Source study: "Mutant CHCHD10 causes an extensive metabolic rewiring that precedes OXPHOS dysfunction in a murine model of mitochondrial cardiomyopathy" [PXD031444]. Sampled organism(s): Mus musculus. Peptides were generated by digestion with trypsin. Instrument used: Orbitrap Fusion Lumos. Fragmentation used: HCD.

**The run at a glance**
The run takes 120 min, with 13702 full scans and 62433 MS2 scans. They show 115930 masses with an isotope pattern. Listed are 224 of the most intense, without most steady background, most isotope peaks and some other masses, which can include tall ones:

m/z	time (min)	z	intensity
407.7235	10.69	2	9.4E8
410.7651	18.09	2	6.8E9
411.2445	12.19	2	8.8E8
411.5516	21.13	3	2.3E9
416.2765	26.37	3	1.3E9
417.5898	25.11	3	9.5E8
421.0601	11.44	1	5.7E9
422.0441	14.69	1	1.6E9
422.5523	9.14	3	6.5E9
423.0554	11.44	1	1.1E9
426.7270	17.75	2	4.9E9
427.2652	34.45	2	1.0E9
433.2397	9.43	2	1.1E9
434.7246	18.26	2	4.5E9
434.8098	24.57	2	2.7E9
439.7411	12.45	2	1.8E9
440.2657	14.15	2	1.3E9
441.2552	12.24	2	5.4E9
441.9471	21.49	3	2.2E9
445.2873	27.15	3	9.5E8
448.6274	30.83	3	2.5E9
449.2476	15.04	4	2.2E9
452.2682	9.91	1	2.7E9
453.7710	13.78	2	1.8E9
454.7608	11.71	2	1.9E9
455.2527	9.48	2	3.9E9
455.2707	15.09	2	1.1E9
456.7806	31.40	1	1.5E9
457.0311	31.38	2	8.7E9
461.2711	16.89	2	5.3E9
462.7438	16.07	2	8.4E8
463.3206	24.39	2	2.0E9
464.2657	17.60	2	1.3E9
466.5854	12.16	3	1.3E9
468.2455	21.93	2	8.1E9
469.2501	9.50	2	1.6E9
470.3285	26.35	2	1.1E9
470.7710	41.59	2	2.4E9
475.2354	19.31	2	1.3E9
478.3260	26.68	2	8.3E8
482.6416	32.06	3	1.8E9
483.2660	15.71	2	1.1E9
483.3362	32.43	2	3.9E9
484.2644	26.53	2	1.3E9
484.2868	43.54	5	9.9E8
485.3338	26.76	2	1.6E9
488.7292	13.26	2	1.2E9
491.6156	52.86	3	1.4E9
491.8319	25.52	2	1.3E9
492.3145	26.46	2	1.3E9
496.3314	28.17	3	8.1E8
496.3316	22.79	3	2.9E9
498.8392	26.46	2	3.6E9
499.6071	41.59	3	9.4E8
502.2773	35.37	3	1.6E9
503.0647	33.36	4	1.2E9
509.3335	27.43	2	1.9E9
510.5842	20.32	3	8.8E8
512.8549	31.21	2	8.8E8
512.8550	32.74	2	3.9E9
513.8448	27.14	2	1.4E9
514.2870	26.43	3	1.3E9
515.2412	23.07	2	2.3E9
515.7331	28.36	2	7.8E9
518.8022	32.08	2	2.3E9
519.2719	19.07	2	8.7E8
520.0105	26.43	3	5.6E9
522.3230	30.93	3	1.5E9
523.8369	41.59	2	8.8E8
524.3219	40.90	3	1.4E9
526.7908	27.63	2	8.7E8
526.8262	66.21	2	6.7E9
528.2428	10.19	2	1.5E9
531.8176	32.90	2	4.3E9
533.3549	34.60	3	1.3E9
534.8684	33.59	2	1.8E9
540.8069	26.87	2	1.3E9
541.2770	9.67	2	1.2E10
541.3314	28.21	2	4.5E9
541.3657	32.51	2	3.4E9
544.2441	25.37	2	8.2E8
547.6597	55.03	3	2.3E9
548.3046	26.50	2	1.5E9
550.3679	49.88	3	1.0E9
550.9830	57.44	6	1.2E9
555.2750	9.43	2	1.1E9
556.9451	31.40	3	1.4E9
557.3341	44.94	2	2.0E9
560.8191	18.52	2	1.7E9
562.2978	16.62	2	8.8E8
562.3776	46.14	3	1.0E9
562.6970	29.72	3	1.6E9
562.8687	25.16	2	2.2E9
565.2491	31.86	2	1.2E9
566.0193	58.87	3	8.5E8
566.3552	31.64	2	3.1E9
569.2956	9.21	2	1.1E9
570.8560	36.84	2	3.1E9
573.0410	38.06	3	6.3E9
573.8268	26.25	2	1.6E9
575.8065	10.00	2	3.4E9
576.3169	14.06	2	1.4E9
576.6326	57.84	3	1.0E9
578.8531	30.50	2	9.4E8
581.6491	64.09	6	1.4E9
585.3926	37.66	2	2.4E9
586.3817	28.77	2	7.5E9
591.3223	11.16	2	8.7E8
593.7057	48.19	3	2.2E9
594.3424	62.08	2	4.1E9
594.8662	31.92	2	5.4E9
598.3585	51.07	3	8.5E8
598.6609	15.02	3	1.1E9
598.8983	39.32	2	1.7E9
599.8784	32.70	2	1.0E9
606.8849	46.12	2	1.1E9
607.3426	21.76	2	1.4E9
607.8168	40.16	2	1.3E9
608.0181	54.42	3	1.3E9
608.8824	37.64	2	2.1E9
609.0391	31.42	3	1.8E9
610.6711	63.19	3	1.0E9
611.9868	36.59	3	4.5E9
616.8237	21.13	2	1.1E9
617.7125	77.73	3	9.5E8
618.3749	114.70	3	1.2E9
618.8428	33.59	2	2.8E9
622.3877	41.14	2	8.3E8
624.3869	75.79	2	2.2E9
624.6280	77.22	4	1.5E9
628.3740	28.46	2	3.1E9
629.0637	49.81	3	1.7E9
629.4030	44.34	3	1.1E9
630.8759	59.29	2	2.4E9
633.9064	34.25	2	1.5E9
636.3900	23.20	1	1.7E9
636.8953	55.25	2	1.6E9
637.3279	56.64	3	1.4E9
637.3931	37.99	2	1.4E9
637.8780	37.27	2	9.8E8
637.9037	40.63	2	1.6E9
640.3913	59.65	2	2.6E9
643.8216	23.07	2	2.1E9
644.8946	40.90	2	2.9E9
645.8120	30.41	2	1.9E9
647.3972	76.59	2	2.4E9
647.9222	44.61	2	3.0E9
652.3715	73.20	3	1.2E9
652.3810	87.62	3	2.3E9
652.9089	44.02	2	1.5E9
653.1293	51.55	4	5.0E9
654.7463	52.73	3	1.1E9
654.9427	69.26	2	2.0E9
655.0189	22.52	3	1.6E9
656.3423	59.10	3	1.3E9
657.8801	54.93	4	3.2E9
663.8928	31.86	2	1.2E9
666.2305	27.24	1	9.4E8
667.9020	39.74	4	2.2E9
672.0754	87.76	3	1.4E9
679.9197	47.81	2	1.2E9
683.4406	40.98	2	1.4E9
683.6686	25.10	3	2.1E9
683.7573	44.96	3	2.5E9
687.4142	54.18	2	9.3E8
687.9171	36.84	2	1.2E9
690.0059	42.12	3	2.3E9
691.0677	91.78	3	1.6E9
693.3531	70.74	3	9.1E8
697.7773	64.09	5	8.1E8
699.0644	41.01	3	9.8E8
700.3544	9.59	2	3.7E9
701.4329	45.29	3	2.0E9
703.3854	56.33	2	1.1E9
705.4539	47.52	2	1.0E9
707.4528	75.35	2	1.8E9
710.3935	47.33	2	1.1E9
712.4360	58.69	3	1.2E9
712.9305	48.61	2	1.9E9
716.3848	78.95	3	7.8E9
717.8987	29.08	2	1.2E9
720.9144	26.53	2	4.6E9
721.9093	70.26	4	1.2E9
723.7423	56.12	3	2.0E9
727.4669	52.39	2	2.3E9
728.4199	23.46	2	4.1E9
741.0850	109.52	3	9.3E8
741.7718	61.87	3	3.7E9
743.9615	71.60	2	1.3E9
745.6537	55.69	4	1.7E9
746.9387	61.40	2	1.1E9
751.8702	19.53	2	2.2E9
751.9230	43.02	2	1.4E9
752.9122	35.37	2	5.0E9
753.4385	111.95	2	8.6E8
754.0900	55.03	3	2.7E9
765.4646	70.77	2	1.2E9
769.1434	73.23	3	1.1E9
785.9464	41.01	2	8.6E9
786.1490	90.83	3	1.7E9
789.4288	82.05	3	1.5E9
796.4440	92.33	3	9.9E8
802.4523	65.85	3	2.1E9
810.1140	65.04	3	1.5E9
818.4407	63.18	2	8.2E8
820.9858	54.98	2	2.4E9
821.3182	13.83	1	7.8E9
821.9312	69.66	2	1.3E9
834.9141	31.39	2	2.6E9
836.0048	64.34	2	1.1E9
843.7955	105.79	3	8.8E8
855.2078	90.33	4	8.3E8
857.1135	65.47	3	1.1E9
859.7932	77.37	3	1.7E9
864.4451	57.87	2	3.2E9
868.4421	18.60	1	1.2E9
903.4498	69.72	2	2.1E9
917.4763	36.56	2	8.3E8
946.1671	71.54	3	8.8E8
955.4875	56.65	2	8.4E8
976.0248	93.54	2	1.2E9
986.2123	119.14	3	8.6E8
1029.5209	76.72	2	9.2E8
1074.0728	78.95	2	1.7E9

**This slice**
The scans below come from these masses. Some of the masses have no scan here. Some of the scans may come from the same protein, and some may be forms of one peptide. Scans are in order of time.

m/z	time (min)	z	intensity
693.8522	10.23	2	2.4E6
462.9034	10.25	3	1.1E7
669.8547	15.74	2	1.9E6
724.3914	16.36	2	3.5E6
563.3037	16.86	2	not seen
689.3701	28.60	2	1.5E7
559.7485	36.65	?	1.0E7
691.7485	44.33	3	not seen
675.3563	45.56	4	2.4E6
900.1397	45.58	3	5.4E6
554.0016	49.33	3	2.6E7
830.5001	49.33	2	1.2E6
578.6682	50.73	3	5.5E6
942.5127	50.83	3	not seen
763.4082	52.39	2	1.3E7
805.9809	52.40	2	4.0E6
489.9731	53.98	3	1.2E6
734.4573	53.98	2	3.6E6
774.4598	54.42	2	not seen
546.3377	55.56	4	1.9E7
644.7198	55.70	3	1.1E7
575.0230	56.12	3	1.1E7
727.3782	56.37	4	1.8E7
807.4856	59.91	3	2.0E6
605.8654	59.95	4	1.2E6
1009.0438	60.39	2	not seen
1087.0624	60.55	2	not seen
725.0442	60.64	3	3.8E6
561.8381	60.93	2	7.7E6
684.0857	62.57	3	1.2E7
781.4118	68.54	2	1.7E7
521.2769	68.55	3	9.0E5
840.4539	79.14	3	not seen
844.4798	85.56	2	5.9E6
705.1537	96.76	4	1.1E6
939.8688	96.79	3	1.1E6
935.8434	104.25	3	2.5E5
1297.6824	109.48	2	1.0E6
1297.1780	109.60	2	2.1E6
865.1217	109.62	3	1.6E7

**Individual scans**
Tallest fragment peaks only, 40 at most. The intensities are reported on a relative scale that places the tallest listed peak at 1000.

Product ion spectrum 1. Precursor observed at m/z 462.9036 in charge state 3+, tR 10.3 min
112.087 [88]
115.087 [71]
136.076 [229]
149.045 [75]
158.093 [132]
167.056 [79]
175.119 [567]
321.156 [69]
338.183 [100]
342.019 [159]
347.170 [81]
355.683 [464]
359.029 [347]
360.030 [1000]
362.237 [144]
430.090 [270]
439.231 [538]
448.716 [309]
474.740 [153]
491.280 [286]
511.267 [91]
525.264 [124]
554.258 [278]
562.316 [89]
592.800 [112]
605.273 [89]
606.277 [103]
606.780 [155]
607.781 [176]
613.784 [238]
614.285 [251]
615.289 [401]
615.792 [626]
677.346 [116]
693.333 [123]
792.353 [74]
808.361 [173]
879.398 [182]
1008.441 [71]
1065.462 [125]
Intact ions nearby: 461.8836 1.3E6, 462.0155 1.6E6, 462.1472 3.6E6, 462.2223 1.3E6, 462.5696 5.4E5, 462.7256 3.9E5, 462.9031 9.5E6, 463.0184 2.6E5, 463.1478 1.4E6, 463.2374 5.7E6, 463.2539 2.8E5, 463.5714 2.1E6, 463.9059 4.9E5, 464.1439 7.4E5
Labelled peaks:
y1 175.119
y3 439.231
y5++ 355.683
y7++ 448.716
b2 491.280
y4 554.258
imm Y 136.076
y7-NH3 879.398
y6-NH3 808.361
b6++ 474.740
b1 362.237
y1-NH3 158.093
b7++ 525.264
y5-NH3 693.333
b4 677.346
y2 338.183
b3 562.316
imm R-NH3 112.087
y5-NH3++ 347.170
y8-NH3 1008.441
y2-NH3 321.156
Possible sequences: {"(tmtpro)-GEADRDTYR": "very strong, 99%"}
Source protein: Small ribosomal subunit protein eS10 (Rps10, P63325)

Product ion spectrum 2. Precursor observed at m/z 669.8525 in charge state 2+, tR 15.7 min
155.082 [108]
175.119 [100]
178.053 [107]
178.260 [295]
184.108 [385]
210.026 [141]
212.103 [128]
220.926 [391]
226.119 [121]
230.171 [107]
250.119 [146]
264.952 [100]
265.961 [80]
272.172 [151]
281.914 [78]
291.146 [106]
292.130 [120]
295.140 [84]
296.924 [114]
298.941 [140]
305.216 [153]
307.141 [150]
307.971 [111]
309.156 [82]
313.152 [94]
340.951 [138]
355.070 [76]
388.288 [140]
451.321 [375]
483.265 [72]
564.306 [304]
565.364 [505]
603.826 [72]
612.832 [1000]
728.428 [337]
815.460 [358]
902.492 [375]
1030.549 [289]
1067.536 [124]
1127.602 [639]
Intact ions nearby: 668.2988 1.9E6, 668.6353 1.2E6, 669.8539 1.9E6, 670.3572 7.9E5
Labelled peaks:
y9++ 612.832
y8 1127.602
y2 565.364
a2 184.108
y5 902.492
y1 451.321
y4 815.460
y3 728.428
y8++ 564.306
y7 1030.549
intact tag 305.216
b2 212.103
internal-PGA 226.119
b3-NH3 292.130
internal-PG 155.082
b3-H2O 291.146
internal-PGAS 313.152
b3 309.156
y9-H2O++ 603.826
Possible sequences: {"NPPGASSYNK(tmtpro)": "very strong, 99%"}
Source protein: Heterogeneous nuclear ribonucleoprotein U-like protein 1 (Hnrnpul1, Q8VDM6)

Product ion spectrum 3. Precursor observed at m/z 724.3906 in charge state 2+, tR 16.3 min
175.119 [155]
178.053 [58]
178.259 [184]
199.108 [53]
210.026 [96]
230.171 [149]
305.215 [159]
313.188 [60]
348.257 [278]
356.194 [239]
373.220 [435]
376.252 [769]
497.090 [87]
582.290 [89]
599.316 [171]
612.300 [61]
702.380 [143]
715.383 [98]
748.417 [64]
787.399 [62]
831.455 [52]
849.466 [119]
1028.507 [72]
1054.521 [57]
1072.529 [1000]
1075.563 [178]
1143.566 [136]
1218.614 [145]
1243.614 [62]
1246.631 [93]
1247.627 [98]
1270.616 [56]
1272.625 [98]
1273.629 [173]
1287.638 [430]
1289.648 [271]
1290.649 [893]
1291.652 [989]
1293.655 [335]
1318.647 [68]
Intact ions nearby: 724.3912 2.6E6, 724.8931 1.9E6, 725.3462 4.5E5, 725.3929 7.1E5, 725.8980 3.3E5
Labelled peaks:
y10 1072.529
b1 376.252
y3 373.220
a1 348.257
y3-NH3 356.194
b8 1075.563
y5 599.316
intact tag 305.215
y1 175.119
b6 849.466
precursor-H2O++ 715.383
y5-NH3 582.290
b5 748.417
y7 787.399
y10-H2O 1054.521
internal-TP 199.108
b6-H2O 831.455
Possible sequences: {"(tmtpro)-APSTSTPEPTR": "very strong, 99%"}
Source protein: Protein enabled homolog (Enah, Q03173)

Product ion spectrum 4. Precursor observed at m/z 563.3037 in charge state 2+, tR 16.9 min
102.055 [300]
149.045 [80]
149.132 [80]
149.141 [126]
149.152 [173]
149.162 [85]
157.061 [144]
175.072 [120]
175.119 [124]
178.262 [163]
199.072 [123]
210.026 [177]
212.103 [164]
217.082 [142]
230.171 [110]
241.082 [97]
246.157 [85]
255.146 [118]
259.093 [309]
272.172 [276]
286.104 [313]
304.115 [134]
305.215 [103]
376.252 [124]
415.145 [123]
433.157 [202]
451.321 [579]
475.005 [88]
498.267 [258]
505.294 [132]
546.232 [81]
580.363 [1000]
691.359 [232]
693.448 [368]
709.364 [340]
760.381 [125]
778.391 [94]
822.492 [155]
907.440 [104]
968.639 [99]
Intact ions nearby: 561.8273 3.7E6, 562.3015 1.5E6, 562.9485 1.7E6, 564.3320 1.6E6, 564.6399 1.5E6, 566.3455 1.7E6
Labelled peaks:
y2 580.363
y1 451.321
y3 693.448
b3-H2O 286.104
internal-EE 259.093
imm E 102.055
b4 433.157
y4 822.492
b2-H2O 157.061
internal-SE 217.082
b3 304.115
b4-H2O 415.145
internal-SE-H2O 199.072
b2 175.072
intact tag 305.215
internal-EE-H2O 241.082
Possible sequences: {"SSEEIEK(tmtpro)": "very strong, 98%"}
Source protein: Glycerol kinase (Gk, Q64516) (or a close relative)

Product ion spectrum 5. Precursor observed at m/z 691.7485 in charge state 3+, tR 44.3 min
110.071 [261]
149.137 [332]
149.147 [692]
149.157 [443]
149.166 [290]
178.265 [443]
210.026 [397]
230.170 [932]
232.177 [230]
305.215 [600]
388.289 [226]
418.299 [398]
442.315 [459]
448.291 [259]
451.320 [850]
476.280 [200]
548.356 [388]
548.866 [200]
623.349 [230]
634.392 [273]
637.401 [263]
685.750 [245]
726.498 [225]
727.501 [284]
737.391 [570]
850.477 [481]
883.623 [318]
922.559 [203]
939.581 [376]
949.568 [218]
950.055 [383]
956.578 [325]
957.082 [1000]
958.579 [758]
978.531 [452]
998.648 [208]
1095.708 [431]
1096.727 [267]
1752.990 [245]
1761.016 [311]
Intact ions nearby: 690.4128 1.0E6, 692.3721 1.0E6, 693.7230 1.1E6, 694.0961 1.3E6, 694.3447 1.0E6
Labelled peaks:
y1 451.320
intact tag 305.215
b4 737.391
b5 850.477
y2++ 442.315
b6 978.531
y4 1095.708
y4++ 548.356
y2 883.623
precursor-H2O+++ 685.750
b3 623.349
y3 998.648
b2 476.280
Possible sequences: {"(tmtpro)-GNFNIQPN(deam)K(tmtpro)K(tmtpro)": "very strong, 99%"}
Source protein: NADH-cytochrome b5 reductase 1 (Cyb5r1, Q9DB73)

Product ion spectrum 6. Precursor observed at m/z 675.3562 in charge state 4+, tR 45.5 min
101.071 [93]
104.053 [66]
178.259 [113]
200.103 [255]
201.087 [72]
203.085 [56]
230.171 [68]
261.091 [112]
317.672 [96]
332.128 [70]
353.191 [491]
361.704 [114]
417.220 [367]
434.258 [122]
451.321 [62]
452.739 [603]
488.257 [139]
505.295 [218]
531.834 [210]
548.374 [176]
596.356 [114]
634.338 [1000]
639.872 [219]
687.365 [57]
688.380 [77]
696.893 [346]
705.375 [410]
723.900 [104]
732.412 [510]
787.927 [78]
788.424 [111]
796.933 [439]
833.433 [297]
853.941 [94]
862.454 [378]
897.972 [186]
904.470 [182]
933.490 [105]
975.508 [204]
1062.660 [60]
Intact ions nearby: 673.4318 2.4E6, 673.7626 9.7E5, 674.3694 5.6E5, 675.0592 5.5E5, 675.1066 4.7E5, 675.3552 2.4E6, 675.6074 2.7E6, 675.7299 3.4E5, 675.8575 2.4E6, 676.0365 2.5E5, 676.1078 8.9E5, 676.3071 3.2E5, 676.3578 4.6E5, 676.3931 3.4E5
Labelled peaks:
b3 634.338
y11++ 732.412
y12++ 796.933
b4 705.375
y13++ 862.454
y10++ 696.893
b5 833.433
internal-AQ 200.103
y9++ 639.872
b2 505.295
y7++ 531.834
b7 975.508
y14++ 897.972
b6 904.470
y2 548.374
b1 434.258
y8++ 596.356
internal-ME 261.091
y12-NH3++ 788.424
y15++ 933.490
y11-NH3++ 723.900
y13-NH3++ 853.941
imm Q 101.071
y12-H2O++ 787.927
y10-NH3++ 688.380
internal-AE 201.087
internal-AME 332.128
imm M 104.053
y1 451.321
y7 1062.660
b4-H2O 687.365
internal-AM 203.085
Possible sequences: {"(tmtpro)-EAEAQAAMEANSEGSLTRPK(tmtpro)": "very strong, 99%"}
Source protein: Complexin-1 (Cplx1, P63040)

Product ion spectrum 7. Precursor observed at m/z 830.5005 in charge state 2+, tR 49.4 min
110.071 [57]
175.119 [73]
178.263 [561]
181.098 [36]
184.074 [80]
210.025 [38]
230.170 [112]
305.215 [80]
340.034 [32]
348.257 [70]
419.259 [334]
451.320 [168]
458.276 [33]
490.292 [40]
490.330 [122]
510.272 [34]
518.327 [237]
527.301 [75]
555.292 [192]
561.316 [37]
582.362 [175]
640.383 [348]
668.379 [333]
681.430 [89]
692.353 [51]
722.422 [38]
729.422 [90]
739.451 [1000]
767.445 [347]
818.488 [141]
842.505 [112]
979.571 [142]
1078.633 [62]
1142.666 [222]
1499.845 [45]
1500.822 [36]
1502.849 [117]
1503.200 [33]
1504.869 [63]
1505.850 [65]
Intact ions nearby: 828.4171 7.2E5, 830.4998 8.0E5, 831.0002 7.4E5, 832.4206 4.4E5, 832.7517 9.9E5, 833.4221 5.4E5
Labelled peaks:
b1 419.259
b2 518.327
y7 1142.666
y2 582.362
y1 451.320
b6 979.571
y4 818.488
a2 490.330
b5 842.505
b4 729.422
y3 681.430
intact tag 305.215
b7 1078.633
imm H 110.071
internal-PNLHVM 692.353
internal-PNLHV 561.316
Possible sequences: {"(tmtpro)-NVPNLHVMK(tmtpro)": "very strong, 99%"}
Source protein: Small ribosomal subunit protein eS10 (Rps10, P63325)

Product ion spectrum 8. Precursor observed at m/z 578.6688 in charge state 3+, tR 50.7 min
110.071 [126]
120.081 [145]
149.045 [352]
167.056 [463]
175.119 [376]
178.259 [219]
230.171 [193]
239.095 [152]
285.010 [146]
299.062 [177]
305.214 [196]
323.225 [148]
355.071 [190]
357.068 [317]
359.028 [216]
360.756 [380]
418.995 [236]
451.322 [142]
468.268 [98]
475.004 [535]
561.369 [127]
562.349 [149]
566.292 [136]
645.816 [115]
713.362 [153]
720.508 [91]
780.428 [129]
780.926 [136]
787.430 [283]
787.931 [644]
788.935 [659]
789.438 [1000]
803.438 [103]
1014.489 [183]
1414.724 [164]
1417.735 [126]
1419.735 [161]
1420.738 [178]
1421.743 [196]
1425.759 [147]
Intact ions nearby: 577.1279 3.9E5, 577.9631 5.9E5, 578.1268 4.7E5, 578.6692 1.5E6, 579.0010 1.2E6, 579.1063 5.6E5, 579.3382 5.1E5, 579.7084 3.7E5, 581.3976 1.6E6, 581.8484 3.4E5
Labelled peaks:
y3++ 360.756
y1 175.119
intact tag 305.214
b6 1014.489
b3 713.362
imm F 120.081
b2 566.292
y3 720.508
Possible sequences: {"(tmtpro)-TC(cam)FVSDLK(tmtpro)R": "very strong, 99%"}
Source protein: Actin-related protein 10 (Actr10, Q9QZB7)

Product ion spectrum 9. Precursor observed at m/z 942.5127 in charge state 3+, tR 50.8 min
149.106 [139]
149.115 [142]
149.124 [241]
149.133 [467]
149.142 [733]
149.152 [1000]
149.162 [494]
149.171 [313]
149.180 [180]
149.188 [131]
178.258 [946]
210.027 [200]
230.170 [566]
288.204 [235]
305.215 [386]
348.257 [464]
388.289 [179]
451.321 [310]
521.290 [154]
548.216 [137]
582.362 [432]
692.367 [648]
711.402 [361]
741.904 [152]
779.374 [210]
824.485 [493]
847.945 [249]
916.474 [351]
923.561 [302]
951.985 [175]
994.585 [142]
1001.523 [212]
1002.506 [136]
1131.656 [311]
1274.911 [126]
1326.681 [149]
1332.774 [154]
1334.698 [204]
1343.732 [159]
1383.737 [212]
Labelled peaks:
b7++ 692.367
y4 824.485
y2 582.362
intact tag 305.215
y3 711.402
b11++ 916.474
y7 1131.656
y1 451.321
y5 923.561
b10++ 847.945
b13++ 1001.523
b7 1383.737
b4 779.374
b12++ 951.985
y9 1343.732
b2 521.290
b8++ 741.904
y6 994.585
Possible sequences: {"(tmtpro)-TDEEGK(tmtpro)DVPDHAVLEMK(tmtpro)": "very strong, 99%"}
Source protein: Heterogeneous nuclear ribonucleoprotein U-like protein 1 (Hnrnpul1, Q8VDM6)

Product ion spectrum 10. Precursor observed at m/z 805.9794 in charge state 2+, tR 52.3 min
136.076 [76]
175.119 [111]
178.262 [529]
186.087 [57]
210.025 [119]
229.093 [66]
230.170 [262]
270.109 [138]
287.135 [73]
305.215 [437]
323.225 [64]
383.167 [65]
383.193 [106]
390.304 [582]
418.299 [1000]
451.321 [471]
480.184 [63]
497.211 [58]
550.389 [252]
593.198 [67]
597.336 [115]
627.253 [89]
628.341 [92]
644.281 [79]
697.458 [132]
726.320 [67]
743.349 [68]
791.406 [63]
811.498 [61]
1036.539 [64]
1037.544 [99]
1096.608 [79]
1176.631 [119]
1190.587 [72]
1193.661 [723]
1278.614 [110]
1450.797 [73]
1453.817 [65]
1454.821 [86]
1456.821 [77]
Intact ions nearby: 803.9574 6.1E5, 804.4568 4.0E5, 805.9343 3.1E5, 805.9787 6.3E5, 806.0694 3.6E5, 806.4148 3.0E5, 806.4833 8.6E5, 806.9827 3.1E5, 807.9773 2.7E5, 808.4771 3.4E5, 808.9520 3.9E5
Labelled peaks:
b1 418.299
y8 1193.661
a1 390.304
y1 451.321
intact tag 305.215
y2 550.389
y3 697.458
y8-NH3 1176.631
y8++ 597.336
internal-PGNNNF 644.281
y7 1096.608
internal-NN 229.093
internal-PGNN 383.167
y4 811.498
internal-PGNNN 497.211
Possible sequences: {"(tmtpro)-IPGNNNFVK(tmtpro)": "very strong, 99%"}
Source protein: Glycerol kinase (Gk, Q64516)

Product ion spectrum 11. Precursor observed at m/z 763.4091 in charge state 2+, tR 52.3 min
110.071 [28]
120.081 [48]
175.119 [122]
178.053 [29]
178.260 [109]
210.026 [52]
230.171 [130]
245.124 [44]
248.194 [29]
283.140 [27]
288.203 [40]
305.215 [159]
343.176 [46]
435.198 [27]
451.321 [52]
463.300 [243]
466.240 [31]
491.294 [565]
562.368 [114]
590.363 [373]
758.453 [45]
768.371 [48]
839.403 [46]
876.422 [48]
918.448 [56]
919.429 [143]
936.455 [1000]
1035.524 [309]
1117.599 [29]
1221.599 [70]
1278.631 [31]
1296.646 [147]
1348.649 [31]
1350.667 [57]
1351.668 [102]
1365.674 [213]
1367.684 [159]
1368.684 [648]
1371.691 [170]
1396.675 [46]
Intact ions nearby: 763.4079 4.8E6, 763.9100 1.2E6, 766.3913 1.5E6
Labelled peaks:
y10 936.455
b1 491.294
b2 590.363
y11 1035.524
a1 463.300
intact tag 305.215
y10-NH3 919.429
y1 175.119
a2 562.368
y10-H2O 918.448
y8 768.371
imm F 120.081
y9 839.403
b4 758.453
y2-NH3 245.124
y4 466.240
b9 1117.599
internal-PAGG 283.140
Possible sequences: {"(tmtpro)-WVPAGGSTGFSR": "very strong, 99%"}
Source protein: Protein enabled homolog (Enah, Q03173)

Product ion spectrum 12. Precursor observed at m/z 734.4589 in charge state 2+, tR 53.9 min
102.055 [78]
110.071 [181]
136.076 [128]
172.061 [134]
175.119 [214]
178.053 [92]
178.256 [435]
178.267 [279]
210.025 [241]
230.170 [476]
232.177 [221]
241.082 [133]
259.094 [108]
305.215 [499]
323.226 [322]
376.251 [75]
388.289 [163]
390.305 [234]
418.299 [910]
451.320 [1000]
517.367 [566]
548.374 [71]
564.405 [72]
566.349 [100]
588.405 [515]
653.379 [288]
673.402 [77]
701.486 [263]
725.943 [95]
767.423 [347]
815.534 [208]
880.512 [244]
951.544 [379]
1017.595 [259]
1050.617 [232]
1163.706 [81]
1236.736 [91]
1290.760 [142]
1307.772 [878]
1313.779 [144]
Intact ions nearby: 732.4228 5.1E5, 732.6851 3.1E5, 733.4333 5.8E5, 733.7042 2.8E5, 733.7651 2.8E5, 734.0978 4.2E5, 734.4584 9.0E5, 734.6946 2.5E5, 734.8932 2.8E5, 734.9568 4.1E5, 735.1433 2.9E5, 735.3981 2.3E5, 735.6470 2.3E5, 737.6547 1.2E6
Labelled peaks:
y1 451.320
b1 418.299
b2 517.367
b3 588.405
intact tag 305.215
y6 951.544
y4 767.423
y3 653.379
b4 701.486
b7 1017.595
y5 880.512
a1 390.305
y7 1050.617
b5 815.534
y2 566.349
precursor-NH3++ 725.943
Possible sequences: {"(tmtpro)-LVALNSDK(tmtpro)": "very strong, 99%"}
Source protein: Corticosteroid-binding globulin (Serpina6, Q06770)

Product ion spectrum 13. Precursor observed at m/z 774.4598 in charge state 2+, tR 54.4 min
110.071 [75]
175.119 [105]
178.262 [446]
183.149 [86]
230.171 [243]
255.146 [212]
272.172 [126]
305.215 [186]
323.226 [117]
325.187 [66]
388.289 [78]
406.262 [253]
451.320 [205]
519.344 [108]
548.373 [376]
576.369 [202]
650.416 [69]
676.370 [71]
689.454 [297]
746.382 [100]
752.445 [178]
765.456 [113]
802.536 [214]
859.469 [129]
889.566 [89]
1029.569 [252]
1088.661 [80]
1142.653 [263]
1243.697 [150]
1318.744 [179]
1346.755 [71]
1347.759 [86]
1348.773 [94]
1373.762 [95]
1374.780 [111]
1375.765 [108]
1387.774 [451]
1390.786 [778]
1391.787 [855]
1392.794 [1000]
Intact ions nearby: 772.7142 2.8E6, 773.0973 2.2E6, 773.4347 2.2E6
Labelled peaks:
a3 548.373
b4 689.454
y11 1142.653
b1 406.262
y10 1029.569
b5 802.536
y2-NH3 255.146
b3 576.369
intact tag 305.215
y8 859.469
y2 272.172
precursor-H2O++ 765.456
b2 519.344
y1 175.119
y7 746.382
b6 889.566
b8 1088.661
Possible sequences: {"(tmtpro)-TLGIISQASTPR": "very strong, 99%"}
Source protein: Dematin (Dmtn, Q9WV69)

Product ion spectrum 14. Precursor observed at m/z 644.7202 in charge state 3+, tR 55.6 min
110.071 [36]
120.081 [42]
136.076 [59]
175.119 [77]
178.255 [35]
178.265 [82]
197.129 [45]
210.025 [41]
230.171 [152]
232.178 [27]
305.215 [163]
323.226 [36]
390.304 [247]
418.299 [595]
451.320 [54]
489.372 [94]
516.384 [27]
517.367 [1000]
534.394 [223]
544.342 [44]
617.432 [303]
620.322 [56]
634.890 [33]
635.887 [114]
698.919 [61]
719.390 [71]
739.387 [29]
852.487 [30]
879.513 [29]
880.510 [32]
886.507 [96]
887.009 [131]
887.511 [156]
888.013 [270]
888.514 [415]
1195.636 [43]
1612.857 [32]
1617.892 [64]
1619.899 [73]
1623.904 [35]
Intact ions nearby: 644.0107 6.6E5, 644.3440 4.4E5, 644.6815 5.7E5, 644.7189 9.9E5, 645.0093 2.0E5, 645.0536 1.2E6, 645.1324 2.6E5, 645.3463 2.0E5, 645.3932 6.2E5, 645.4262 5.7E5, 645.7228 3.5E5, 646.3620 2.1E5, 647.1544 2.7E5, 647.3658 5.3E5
Labelled peaks:
intact tag 305.215
y1 175.119
b7++ 698.919
y10 1195.636
imm F 120.081
b6++ 634.890
b10++ 879.513
Possible sequences: {"(tmtpro)-K(tmtpro)TSETIQFLTR": "strong, 90%"}
Source protein: EEF1A lysine methyltransferase 1 (Eef1akmt1, Q9CY45)

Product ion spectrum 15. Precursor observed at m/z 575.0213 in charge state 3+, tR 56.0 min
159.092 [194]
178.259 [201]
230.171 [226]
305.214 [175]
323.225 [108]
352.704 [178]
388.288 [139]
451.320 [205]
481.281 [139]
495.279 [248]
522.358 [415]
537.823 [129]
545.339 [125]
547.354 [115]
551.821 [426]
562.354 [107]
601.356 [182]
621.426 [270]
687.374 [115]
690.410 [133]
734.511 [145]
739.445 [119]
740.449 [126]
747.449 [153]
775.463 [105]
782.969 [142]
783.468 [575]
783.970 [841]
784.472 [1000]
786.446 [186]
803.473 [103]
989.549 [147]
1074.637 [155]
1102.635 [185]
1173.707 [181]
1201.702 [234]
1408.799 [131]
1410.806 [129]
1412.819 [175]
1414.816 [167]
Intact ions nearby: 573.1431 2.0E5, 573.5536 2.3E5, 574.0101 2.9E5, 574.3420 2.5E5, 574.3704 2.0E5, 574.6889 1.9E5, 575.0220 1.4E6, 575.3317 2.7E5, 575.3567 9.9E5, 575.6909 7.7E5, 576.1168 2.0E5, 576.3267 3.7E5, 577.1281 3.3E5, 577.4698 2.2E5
Labelled peaks:
b6++ 551.821
y2 522.358
y3 621.426
b5++ 495.279
b7 1201.702
imm W 159.092
b4-NH3 786.446
b6 1102.635
b7++ 601.356
a7 1173.707
b3++ 352.704
intact tag 305.214
a6 1074.637
b5 989.549
y4 734.511
b3-NH3 687.374
b4 803.473
Possible sequences: {"(tmtpro)-RNEVWLVK(tmtpro)A": "very strong, 99%"}
Source protein: Heme-binding protein 1 (Hebp1, Q9R257)

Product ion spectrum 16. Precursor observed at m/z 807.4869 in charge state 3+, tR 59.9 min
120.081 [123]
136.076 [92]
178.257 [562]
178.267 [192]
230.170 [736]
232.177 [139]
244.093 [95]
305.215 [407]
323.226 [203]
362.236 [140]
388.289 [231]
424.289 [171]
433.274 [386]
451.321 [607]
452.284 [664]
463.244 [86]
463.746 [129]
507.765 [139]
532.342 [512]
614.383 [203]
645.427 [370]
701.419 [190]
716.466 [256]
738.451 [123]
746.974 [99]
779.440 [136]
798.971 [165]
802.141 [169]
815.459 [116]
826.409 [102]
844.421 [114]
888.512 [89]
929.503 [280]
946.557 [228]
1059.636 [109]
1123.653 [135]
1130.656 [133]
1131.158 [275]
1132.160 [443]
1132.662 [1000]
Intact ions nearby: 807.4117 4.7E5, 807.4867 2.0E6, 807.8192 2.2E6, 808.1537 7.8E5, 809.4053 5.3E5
Labelled peaks:
y1 451.321
b3 532.342
intact tag 305.215
b2 433.274
b4 645.427
y5 929.503
b5 716.466
b7 946.557
y2 614.383
y3 701.419
b1 362.236
y4 815.459
b8 1059.636
imm Y 136.076
y10++ 888.512
Possible sequences: {"(tmtpro)-GAVIATELK(tmtpro)NNSYK(tmtpro)": "very strong, 99%"}
Source protein: Eukaryotic translation initiation factor 3 subunit D (Eif3d, O70194)

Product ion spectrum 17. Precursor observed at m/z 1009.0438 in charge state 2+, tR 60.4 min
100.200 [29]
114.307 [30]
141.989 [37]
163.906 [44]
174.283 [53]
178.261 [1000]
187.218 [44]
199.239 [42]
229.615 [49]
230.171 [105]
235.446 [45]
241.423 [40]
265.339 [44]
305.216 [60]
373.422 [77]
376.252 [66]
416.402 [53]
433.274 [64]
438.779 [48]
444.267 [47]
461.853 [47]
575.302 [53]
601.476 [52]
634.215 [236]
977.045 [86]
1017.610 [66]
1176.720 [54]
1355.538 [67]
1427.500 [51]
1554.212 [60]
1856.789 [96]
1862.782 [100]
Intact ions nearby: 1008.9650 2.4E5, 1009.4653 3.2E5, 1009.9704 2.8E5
Labelled peaks: none
Possible sequences: unidentified

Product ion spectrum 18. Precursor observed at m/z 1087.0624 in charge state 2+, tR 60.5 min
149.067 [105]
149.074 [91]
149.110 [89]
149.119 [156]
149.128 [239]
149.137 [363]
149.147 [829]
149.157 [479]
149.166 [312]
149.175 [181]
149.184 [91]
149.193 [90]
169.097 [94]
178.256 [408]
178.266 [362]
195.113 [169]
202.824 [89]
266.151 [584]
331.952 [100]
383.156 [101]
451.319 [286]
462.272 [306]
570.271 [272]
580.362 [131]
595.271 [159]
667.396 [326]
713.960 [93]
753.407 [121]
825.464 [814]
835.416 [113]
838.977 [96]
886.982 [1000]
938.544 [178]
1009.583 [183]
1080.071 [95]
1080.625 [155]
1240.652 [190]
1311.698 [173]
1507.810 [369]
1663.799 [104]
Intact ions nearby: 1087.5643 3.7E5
Labelled peaks:
y15++ 886.982
y5 825.464
internal-PPA 266.151
y12 1507.810
y3 667.396
internal-PPAPV 462.272
y1 451.319
internal-PVAC(cam)AA 570.271
y9 1240.652
y7 1009.583
y6 938.544
y10 1311.698
internal-PP 195.113
b6 595.271
y8 1080.625
y2 580.362
b4-H2O 383.156
internal-PA 169.097
Possible sequences: {"(ac)-SSPSPPAPVAC(cam)AAISASEK(tmtpro)": "very strong, 99%"}
Source protein: Serine/threonine-protein phosphatase 2A 56 kDa regulatory subunit alpha isoform (Ppp2r5a, Q6PD03)

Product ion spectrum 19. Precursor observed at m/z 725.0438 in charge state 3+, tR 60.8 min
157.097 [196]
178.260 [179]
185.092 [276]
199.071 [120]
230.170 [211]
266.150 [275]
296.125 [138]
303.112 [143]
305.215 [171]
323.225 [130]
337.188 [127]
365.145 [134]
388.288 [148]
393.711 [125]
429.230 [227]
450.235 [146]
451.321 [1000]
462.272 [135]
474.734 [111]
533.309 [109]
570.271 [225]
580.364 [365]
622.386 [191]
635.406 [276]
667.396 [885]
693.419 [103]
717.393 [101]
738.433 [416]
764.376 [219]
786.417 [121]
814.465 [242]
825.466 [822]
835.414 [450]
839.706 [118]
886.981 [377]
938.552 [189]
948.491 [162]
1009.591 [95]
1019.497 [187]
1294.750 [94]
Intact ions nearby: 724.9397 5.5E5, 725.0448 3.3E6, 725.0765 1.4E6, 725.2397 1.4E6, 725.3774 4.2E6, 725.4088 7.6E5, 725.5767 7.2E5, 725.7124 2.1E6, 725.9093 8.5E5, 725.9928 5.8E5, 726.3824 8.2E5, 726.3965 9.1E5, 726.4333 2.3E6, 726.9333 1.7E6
The same neutral mass as scan 18, at another charge and at about the same time. Shared peaks include that scan's y1, y2, y3, y5, y6, y7 and y15++.
Labelled peaks:
y1 451.321
y3 667.396
y5 825.466
y4 738.433
y15++ 886.981
y2 580.364
internal-SP 185.092
internal-PPA 266.150
internal-PVAC(cam)AA 570.271
internal-SP-CO 157.097
y6 938.552
intact tag 305.215
internal-PSPPA 450.235
internal-AC(cam)A 303.112
b3-H2O 296.125
internal-PPAPV 462.272
b2-H2O 199.071
internal-PPAPVA 533.309
y7 1009.591
Possible sequences: {"(ac)-SSPSPPAPVAC(cam)AAISASEK(tmtpro)": "strong, 90%"}
Source protein: Serine/threonine-protein phosphatase 2A 56 kDa regulatory subunit alpha isoform (Ppp2r5a, Q6PD03)

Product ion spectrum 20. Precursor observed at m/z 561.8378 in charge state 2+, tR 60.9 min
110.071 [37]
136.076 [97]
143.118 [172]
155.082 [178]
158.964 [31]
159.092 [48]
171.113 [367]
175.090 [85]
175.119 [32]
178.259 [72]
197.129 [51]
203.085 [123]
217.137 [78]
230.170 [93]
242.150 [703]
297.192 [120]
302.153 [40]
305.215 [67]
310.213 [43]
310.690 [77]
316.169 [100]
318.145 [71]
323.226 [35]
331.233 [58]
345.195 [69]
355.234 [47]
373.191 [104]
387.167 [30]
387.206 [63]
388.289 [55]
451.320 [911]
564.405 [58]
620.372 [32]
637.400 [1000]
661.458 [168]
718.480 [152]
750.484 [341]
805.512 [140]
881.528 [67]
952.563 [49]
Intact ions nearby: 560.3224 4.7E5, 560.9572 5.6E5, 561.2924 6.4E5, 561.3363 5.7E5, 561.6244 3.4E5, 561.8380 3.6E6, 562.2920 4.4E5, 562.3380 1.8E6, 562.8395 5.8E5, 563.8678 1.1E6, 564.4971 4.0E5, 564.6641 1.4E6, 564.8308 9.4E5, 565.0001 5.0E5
Labelled peaks:
y2 637.400
y1 451.320
b3 242.150
b2 171.113
y3 750.484
a2 143.118
internal-AM 203.085
b4 373.191
internal-AML 316.169
internal-AM-CO 175.090
a4 345.195
y4 881.528
intact tag 305.215
y5 952.563
imm W 159.092
internal-VAM 302.153
y2-NH3 620.372
Possible sequences: {"AVAMLWK(tmtpro)": "very strong, 98%"}
Source protein: Succinate dehydrogenase [ubiquinone] cytochrome b small subunit, mitochondrial (Sdhd, Q9CXV1)

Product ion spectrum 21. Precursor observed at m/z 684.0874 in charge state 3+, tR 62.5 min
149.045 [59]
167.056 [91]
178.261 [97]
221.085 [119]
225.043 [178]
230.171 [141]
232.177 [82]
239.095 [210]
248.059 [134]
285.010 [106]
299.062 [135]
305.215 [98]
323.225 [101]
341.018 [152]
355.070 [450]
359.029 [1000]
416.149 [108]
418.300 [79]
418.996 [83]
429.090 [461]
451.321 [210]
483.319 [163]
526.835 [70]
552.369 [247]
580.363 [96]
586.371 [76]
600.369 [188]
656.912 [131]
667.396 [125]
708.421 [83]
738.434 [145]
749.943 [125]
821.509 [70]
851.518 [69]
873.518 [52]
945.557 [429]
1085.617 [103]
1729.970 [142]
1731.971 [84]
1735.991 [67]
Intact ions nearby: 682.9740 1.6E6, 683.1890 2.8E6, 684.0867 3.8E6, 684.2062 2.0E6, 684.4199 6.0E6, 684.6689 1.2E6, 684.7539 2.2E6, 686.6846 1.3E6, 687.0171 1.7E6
Labelled peaks:
y2 552.369
y1 451.321
b5++ 600.369
b3++ 483.319
y4 738.434
b6++ 656.912
y3 667.396
b8++ 749.943
y7 1085.617
intact tag 305.215
b1 418.300
b4++ 526.835
y5 851.518
Possible sequences: {"(tmtpro)-LK(tmtpro)DSFLADTK(tmtpro)": "very strong, 99%"}
Source protein: Corticosteroid-binding globulin (Serpina6, Q06770)

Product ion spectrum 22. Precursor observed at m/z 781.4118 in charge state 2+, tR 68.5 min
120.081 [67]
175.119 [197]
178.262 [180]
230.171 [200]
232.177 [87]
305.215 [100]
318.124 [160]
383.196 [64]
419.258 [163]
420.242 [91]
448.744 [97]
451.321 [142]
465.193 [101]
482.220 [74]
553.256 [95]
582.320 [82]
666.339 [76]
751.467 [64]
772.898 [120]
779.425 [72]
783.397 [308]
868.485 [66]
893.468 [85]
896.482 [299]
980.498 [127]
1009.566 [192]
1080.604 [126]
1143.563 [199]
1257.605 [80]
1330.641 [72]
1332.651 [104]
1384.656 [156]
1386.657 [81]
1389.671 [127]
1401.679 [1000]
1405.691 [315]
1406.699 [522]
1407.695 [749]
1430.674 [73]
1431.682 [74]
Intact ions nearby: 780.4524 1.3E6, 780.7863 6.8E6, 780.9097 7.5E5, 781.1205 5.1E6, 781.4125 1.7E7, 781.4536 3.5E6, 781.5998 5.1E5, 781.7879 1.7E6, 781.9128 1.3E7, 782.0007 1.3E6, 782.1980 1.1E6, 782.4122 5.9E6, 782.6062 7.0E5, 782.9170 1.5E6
Labelled peaks:
b4 783.397
b5 896.482
y9 1143.563
y1 175.119
b6 1009.566
b1 419.258
y2-NH3 318.124
y8 980.498
b7 1080.604
precursor-NH3++ 772.898
y3-NH3 465.193
intact tag 305.215
y4 553.256
y7 893.468
b2 582.320
y5 666.339
y3 482.220
y6 779.425
imm F 120.081
a5 868.485
Possible sequences: {"(tmtpro)-NYSNLLAFC(cam)R": "very strong, 99%"}
Source protein: Metaxin-2 (Mtx2, O88441)

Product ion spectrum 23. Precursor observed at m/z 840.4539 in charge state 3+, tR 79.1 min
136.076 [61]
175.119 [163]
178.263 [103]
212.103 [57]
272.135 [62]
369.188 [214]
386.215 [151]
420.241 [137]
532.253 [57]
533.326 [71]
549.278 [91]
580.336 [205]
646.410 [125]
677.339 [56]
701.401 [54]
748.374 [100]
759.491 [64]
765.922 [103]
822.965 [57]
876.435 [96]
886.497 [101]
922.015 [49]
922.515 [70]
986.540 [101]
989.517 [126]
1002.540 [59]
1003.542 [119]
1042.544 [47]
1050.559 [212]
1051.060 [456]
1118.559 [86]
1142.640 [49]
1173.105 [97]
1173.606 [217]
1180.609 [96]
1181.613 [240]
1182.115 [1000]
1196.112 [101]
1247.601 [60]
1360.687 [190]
Labelled peaks:
y17++ iso1 1051.060
y3-NH3 369.188
y17++ 1050.559
b7++ 580.336
y11 1360.687
y1 175.119
y3 386.215
b1 420.241
y8 989.517
b3 646.410
b10++ 765.922
b12++ 886.497
y6 748.374
y7 876.435
y4 549.278
y9 1118.559
b2 533.326
b13++ iso1 922.515
b4 759.491
y2-NH3 272.135
imm Y 136.076
y10 1247.601
internal-PN 212.103
y4-NH3 532.253
y5 677.339
b9++ 701.401
b7-NH3 1142.640
b13++ 922.015
Possible sequences: {"(tmtpro)-DIILREDLEELQAQYPNR": "very strong, 99%"}
Source protein: NADH-cytochrome b5 reductase 1 (Cyb5r1, Q9DB73)

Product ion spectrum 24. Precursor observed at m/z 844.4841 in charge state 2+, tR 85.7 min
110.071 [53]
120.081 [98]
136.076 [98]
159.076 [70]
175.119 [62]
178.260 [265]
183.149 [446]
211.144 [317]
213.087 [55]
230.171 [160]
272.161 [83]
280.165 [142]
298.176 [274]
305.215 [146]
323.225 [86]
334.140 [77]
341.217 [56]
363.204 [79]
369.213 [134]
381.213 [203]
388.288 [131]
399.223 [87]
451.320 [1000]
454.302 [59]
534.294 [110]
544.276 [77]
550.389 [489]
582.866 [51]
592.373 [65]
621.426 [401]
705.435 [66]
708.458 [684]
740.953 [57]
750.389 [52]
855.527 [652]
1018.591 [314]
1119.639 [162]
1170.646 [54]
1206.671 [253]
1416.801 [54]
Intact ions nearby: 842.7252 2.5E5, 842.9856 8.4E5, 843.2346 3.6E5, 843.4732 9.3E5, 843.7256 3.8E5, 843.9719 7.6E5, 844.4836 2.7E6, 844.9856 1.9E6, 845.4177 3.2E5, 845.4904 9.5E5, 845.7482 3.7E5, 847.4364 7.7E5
Labelled peaks:
y1 451.320
y4 708.458
y5 855.527
y2 550.389
internal-LP-CO 183.149
y3 621.426
internal-LP 211.144
y6 1018.591
internal-PLS 298.176
y8 1206.671
y7 1119.639
intact tag 305.215
internal-PLS-H2O 280.165
b4 369.213
imm Y 136.076
imm F 120.081
internal-PLST 399.223
b3 272.161
b2 159.076
a4 341.217
y10 1416.801
Possible sequences: {"TGLPLSTYFSAVK(tmtpro)": "strong, 85%", "TGLPISTYFSAVK(tmtpro)": "very weak, 15%"}
Leucine and isoleucine cannot be told apart here.
Source protein: Glycerol kinase (Gk, Q64516) (or a close relative)

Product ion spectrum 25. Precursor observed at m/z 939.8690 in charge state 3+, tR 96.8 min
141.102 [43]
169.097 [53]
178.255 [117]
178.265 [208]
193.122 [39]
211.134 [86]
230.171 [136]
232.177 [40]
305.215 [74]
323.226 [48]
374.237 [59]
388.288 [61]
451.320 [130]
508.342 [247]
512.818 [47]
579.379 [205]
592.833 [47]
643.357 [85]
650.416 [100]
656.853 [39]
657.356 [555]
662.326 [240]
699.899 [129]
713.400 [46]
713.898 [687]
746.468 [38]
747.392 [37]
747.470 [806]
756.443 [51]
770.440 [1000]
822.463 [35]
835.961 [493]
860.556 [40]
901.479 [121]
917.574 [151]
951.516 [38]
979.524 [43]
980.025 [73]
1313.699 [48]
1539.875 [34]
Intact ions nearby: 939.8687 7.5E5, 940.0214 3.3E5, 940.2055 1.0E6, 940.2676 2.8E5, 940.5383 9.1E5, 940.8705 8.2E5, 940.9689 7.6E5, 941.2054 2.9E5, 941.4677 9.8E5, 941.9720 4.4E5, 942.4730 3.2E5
Labelled peaks:
b8++ 770.440
y5 747.470
b7++ 713.898
b6++ 657.356
b9++ 835.961
y2 508.342
y3 579.379
y7 917.574
y1 451.320
b10++ 901.479
y4 650.416
intact tag 305.215
b12++ iso1 980.025
y5++ 374.237
internal-PA 169.097
b6 1313.699
b4++ 512.818
b5++ 592.833
b12++ 979.524
internal-PA-CO 141.102
y6 860.556
b8 1539.875
Possible sequences: {"(tmtpro)-SK(tmtpro)AEC(cam)EILMMVGLPAAGK(tmtpro)": "very strong, 99%"}
Source protein: Heterogeneous nuclear ribonucleoprotein U-like protein 1 (Hnrnpul1, Q8VDM6)

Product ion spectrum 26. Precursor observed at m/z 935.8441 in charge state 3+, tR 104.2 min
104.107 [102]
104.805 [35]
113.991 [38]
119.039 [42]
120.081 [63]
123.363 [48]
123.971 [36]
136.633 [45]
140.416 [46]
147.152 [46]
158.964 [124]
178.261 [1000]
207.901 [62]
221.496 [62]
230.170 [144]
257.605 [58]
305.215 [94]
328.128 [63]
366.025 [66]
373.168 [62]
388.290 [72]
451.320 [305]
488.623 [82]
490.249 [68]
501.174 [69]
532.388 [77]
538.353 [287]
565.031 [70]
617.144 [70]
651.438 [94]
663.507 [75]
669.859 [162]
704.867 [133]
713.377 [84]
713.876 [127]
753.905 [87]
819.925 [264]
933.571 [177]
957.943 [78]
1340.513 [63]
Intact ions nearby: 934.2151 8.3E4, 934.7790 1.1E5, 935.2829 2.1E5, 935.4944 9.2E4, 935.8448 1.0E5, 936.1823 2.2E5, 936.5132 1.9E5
Labelled peaks:
y1 451.320
y2 538.353
b11++ 819.925
y6 933.571
b8++ 669.859
b9-NH3++ 704.867
b9++ iso1 713.876
y3 651.438
intact tag 305.215
b10-H2O++ 753.905
b9++ 713.377
imm F 120.081
Possible sequences: {"(tmtpro)-RLEDFLMESVNFSPANLSK(tmtpro)": "strong, 90%"}
Source protein: HAUS augmin-like complex subunit 1 (Haus1, Q8BHX1)

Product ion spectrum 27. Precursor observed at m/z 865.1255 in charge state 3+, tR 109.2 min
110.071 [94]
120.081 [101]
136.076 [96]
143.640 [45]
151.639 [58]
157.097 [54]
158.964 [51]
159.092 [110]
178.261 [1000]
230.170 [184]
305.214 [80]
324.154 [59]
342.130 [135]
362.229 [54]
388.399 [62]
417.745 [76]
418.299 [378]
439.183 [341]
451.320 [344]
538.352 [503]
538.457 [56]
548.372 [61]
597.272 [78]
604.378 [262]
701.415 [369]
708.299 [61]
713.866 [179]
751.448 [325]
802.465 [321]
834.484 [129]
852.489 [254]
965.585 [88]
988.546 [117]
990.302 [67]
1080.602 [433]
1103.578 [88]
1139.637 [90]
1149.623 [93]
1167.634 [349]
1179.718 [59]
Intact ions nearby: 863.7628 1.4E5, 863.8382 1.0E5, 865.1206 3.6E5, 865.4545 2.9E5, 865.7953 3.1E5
Labelled peaks:
y2 538.352
b6 1080.602
b1 418.299
y3 701.415
b7 1167.634
y1 451.320
internal-PPED 439.183
b3 751.448
y4 802.465
b2 604.378
b4 852.489
y9++ 713.866
internal-PED 342.130
b4-H2O 834.484
y5 988.546
imm W 159.092
imm F 120.081
imm Y 136.076
b7-H2O 1149.623
a7 1139.637
b5 965.585
y6 1103.578
intact tag 305.214
internal-PPE 324.154
Possible sequences: {"(tmtpro)-LWFTLDSPPEDWTYSK(tmtpro)": "very strong, 99%"}
Source protein: NADH-cytochrome b5 reductase 1 (Cyb5r1, Q9DB73)

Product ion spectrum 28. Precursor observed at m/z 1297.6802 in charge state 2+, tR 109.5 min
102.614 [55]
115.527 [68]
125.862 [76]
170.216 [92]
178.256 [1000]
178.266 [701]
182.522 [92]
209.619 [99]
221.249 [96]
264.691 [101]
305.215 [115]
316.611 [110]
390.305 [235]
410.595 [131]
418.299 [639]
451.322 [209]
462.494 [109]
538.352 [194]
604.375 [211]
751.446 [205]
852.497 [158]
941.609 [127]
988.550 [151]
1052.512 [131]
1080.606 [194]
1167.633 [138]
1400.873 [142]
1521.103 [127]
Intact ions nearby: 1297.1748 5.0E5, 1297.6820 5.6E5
Labelled peaks:
b1 418.299
a1 390.305
b2 604.375
y1 451.322
b3 751.446
b6 1080.606
y2 538.352
b4 852.497
y5 988.550
b7 1167.633
intact tag 305.215
Possible sequences: {"(tmtpro)-LWFTLDSPPEDWTYSK(tmtpro) isolated at M+1": "very strong, 99%"}
Source protein: NADH-cytochrome b5 reductase 1 (Cyb5r1, Q9DB73)

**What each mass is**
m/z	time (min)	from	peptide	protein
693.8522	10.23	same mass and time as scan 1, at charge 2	(tmtpro)-GEADRDTYR	Rps10
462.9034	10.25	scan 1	(tmtpro)-GEADRDTYR	Rps10
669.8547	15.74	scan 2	NPPGASSYNK(tmtpro)	Hnrnpul1
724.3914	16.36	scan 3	(tmtpro)-APSTSTPEPTR	Enah
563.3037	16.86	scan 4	SSEEIEK(tmtpro)	Gk (or a close relative)
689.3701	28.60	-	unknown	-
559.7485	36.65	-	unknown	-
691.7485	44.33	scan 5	(tmtpro)-GNFNIQPN(deam)K(tmtpro)K(tmtpro)	Cyb5r1
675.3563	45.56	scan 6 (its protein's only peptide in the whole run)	(tmtpro)-EAEAQAAMEANSEGSLTRPK(tmtpro)	Cplx1 (rests on one peptide)
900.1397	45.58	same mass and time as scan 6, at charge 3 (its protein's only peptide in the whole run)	(tmtpro)-EAEAQAAMEANSEGSLTRPK(tmtpro)	Cplx1 (rests on one peptide)
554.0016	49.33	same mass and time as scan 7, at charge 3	(tmtpro)-NVPNLHVMK(tmtpro)	Rps10
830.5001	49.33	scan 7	(tmtpro)-NVPNLHVMK(tmtpro)	Rps10
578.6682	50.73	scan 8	(tmtpro)-TC(cam)FVSDLK(tmtpro)R	Actr10
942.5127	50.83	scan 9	(tmtpro)-TDEEGK(tmtpro)DVPDHAVLEMK(tmtpro)	Hnrnpul1
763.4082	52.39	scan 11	(tmtpro)-WVPAGGSTGFSR	Enah
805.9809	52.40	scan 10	(tmtpro)-IPGNNNFVK(tmtpro)	Gk
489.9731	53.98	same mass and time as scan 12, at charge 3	(tmtpro)-LVALNSDK(tmtpro)	Serpina6
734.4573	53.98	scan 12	(tmtpro)-LVALNSDK(tmtpro)	Serpina6
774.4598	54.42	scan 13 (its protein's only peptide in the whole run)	(tmtpro)-TLGIISQASTPR	Dmtn (rests on one peptide)
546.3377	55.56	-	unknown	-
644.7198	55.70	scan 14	(tmtpro)-K(tmtpro)TSETIQFLTR	Eef1akmt1
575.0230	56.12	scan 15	(tmtpro)-RNEVWLVK(tmtpro)A	Hebp1
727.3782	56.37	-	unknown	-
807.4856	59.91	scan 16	(tmtpro)-GAVIATELK(tmtpro)NNSYK(tmtpro)	Eif3d
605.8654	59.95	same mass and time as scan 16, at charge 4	(tmtpro)-GAVIATELK(tmtpro)NNSYK(tmtpro)	Eif3d
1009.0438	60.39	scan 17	unknown	-
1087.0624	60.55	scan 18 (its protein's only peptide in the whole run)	(ac)-SSPSPPAPVAC(cam)AAISASEK(tmtpro)	Ppp2r5a (rests on one peptide)
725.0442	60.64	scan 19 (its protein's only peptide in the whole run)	(ac)-SSPSPPAPVAC(cam)AAISASEK(tmtpro)	Ppp2r5a (rests on one peptide)
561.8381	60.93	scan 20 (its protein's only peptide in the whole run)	AVAMLWK(tmtpro)	Sdhd (rests on one peptide)
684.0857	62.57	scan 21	(tmtpro)-LK(tmtpro)DSFLADTK(tmtpro)	Serpina6
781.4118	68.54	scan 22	(tmtpro)-NYSNLLAFC(cam)R	Mtx2
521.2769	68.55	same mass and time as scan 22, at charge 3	(tmtpro)-NYSNLLAFC(cam)R	Mtx2
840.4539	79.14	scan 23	(tmtpro)-DIILREDLEELQAQYPNR	Cyb5r1
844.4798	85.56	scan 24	TGLPLSTYFSAVK(tmtpro)	Gk (or a close relative)
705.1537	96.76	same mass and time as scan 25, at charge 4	(tmtpro)-SK(tmtpro)AEC(cam)EILMMVGLPAAGK(tmtpro)	Hnrnpul1
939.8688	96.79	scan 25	(tmtpro)-SK(tmtpro)AEC(cam)EILMMVGLPAAGK(tmtpro)	Hnrnpul1
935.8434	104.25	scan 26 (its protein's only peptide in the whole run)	(tmtpro)-RLEDFLMESVNFSPANLSK(tmtpro)	Haus1 (rests on one peptide)
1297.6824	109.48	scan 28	(tmtpro)-LWFTLDSPPEDWTYSK(tmtpro) isolated at M+1	Cyb5r1
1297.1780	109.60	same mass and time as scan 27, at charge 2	(tmtpro)-LWFTLDSPPEDWTYSK(tmtpro)	Cyb5r1
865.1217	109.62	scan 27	(tmtpro)-LWFTLDSPPEDWTYSK(tmtpro)	Cyb5r1

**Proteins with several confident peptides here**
- Scans 1 and 7: 2 peptides of Small ribosomal subunit protein eS10 (Rps10, P63325). These scans cover residues 39-47 and 120-128 of its 165 residues.
- Scans 2, 9 and 25: 3 peptides of Heterogeneous nuclear ribonucleoprotein U-like protein 1 (Hnrnpul1, Q8VDM6). These scans cover residues 418-435, 547-563 and 725-734 of its 859 residues.
- Scans 3 and 11: 2 peptides of Protein enabled homolog (Enah, Q03173). These scans cover residues 23-34 and 716-726 of its 802 residues.
- Scans 4, 10 and 24: 3 peptides of Glycerol kinase (Gk, Q64516). These scans cover residues 130-138, 141-153 and 347-353 of its 559 residues. 2 of the peptides could also come from a close relative.
- Scans 5, 23, 27 and 28: 3 peptides of NADH-cytochrome b5 reductase 1 (Cyb5r1, Q9DB73). These scans cover residues 159-168, 219-236 and 239-254 of its 305 residues.
- Scans 12 and 21: 2 peptides of Corticosteroid-binding globulin (Serpina6, Q06770). These scans cover residues 49-56 and 132-141 of its 397 residues.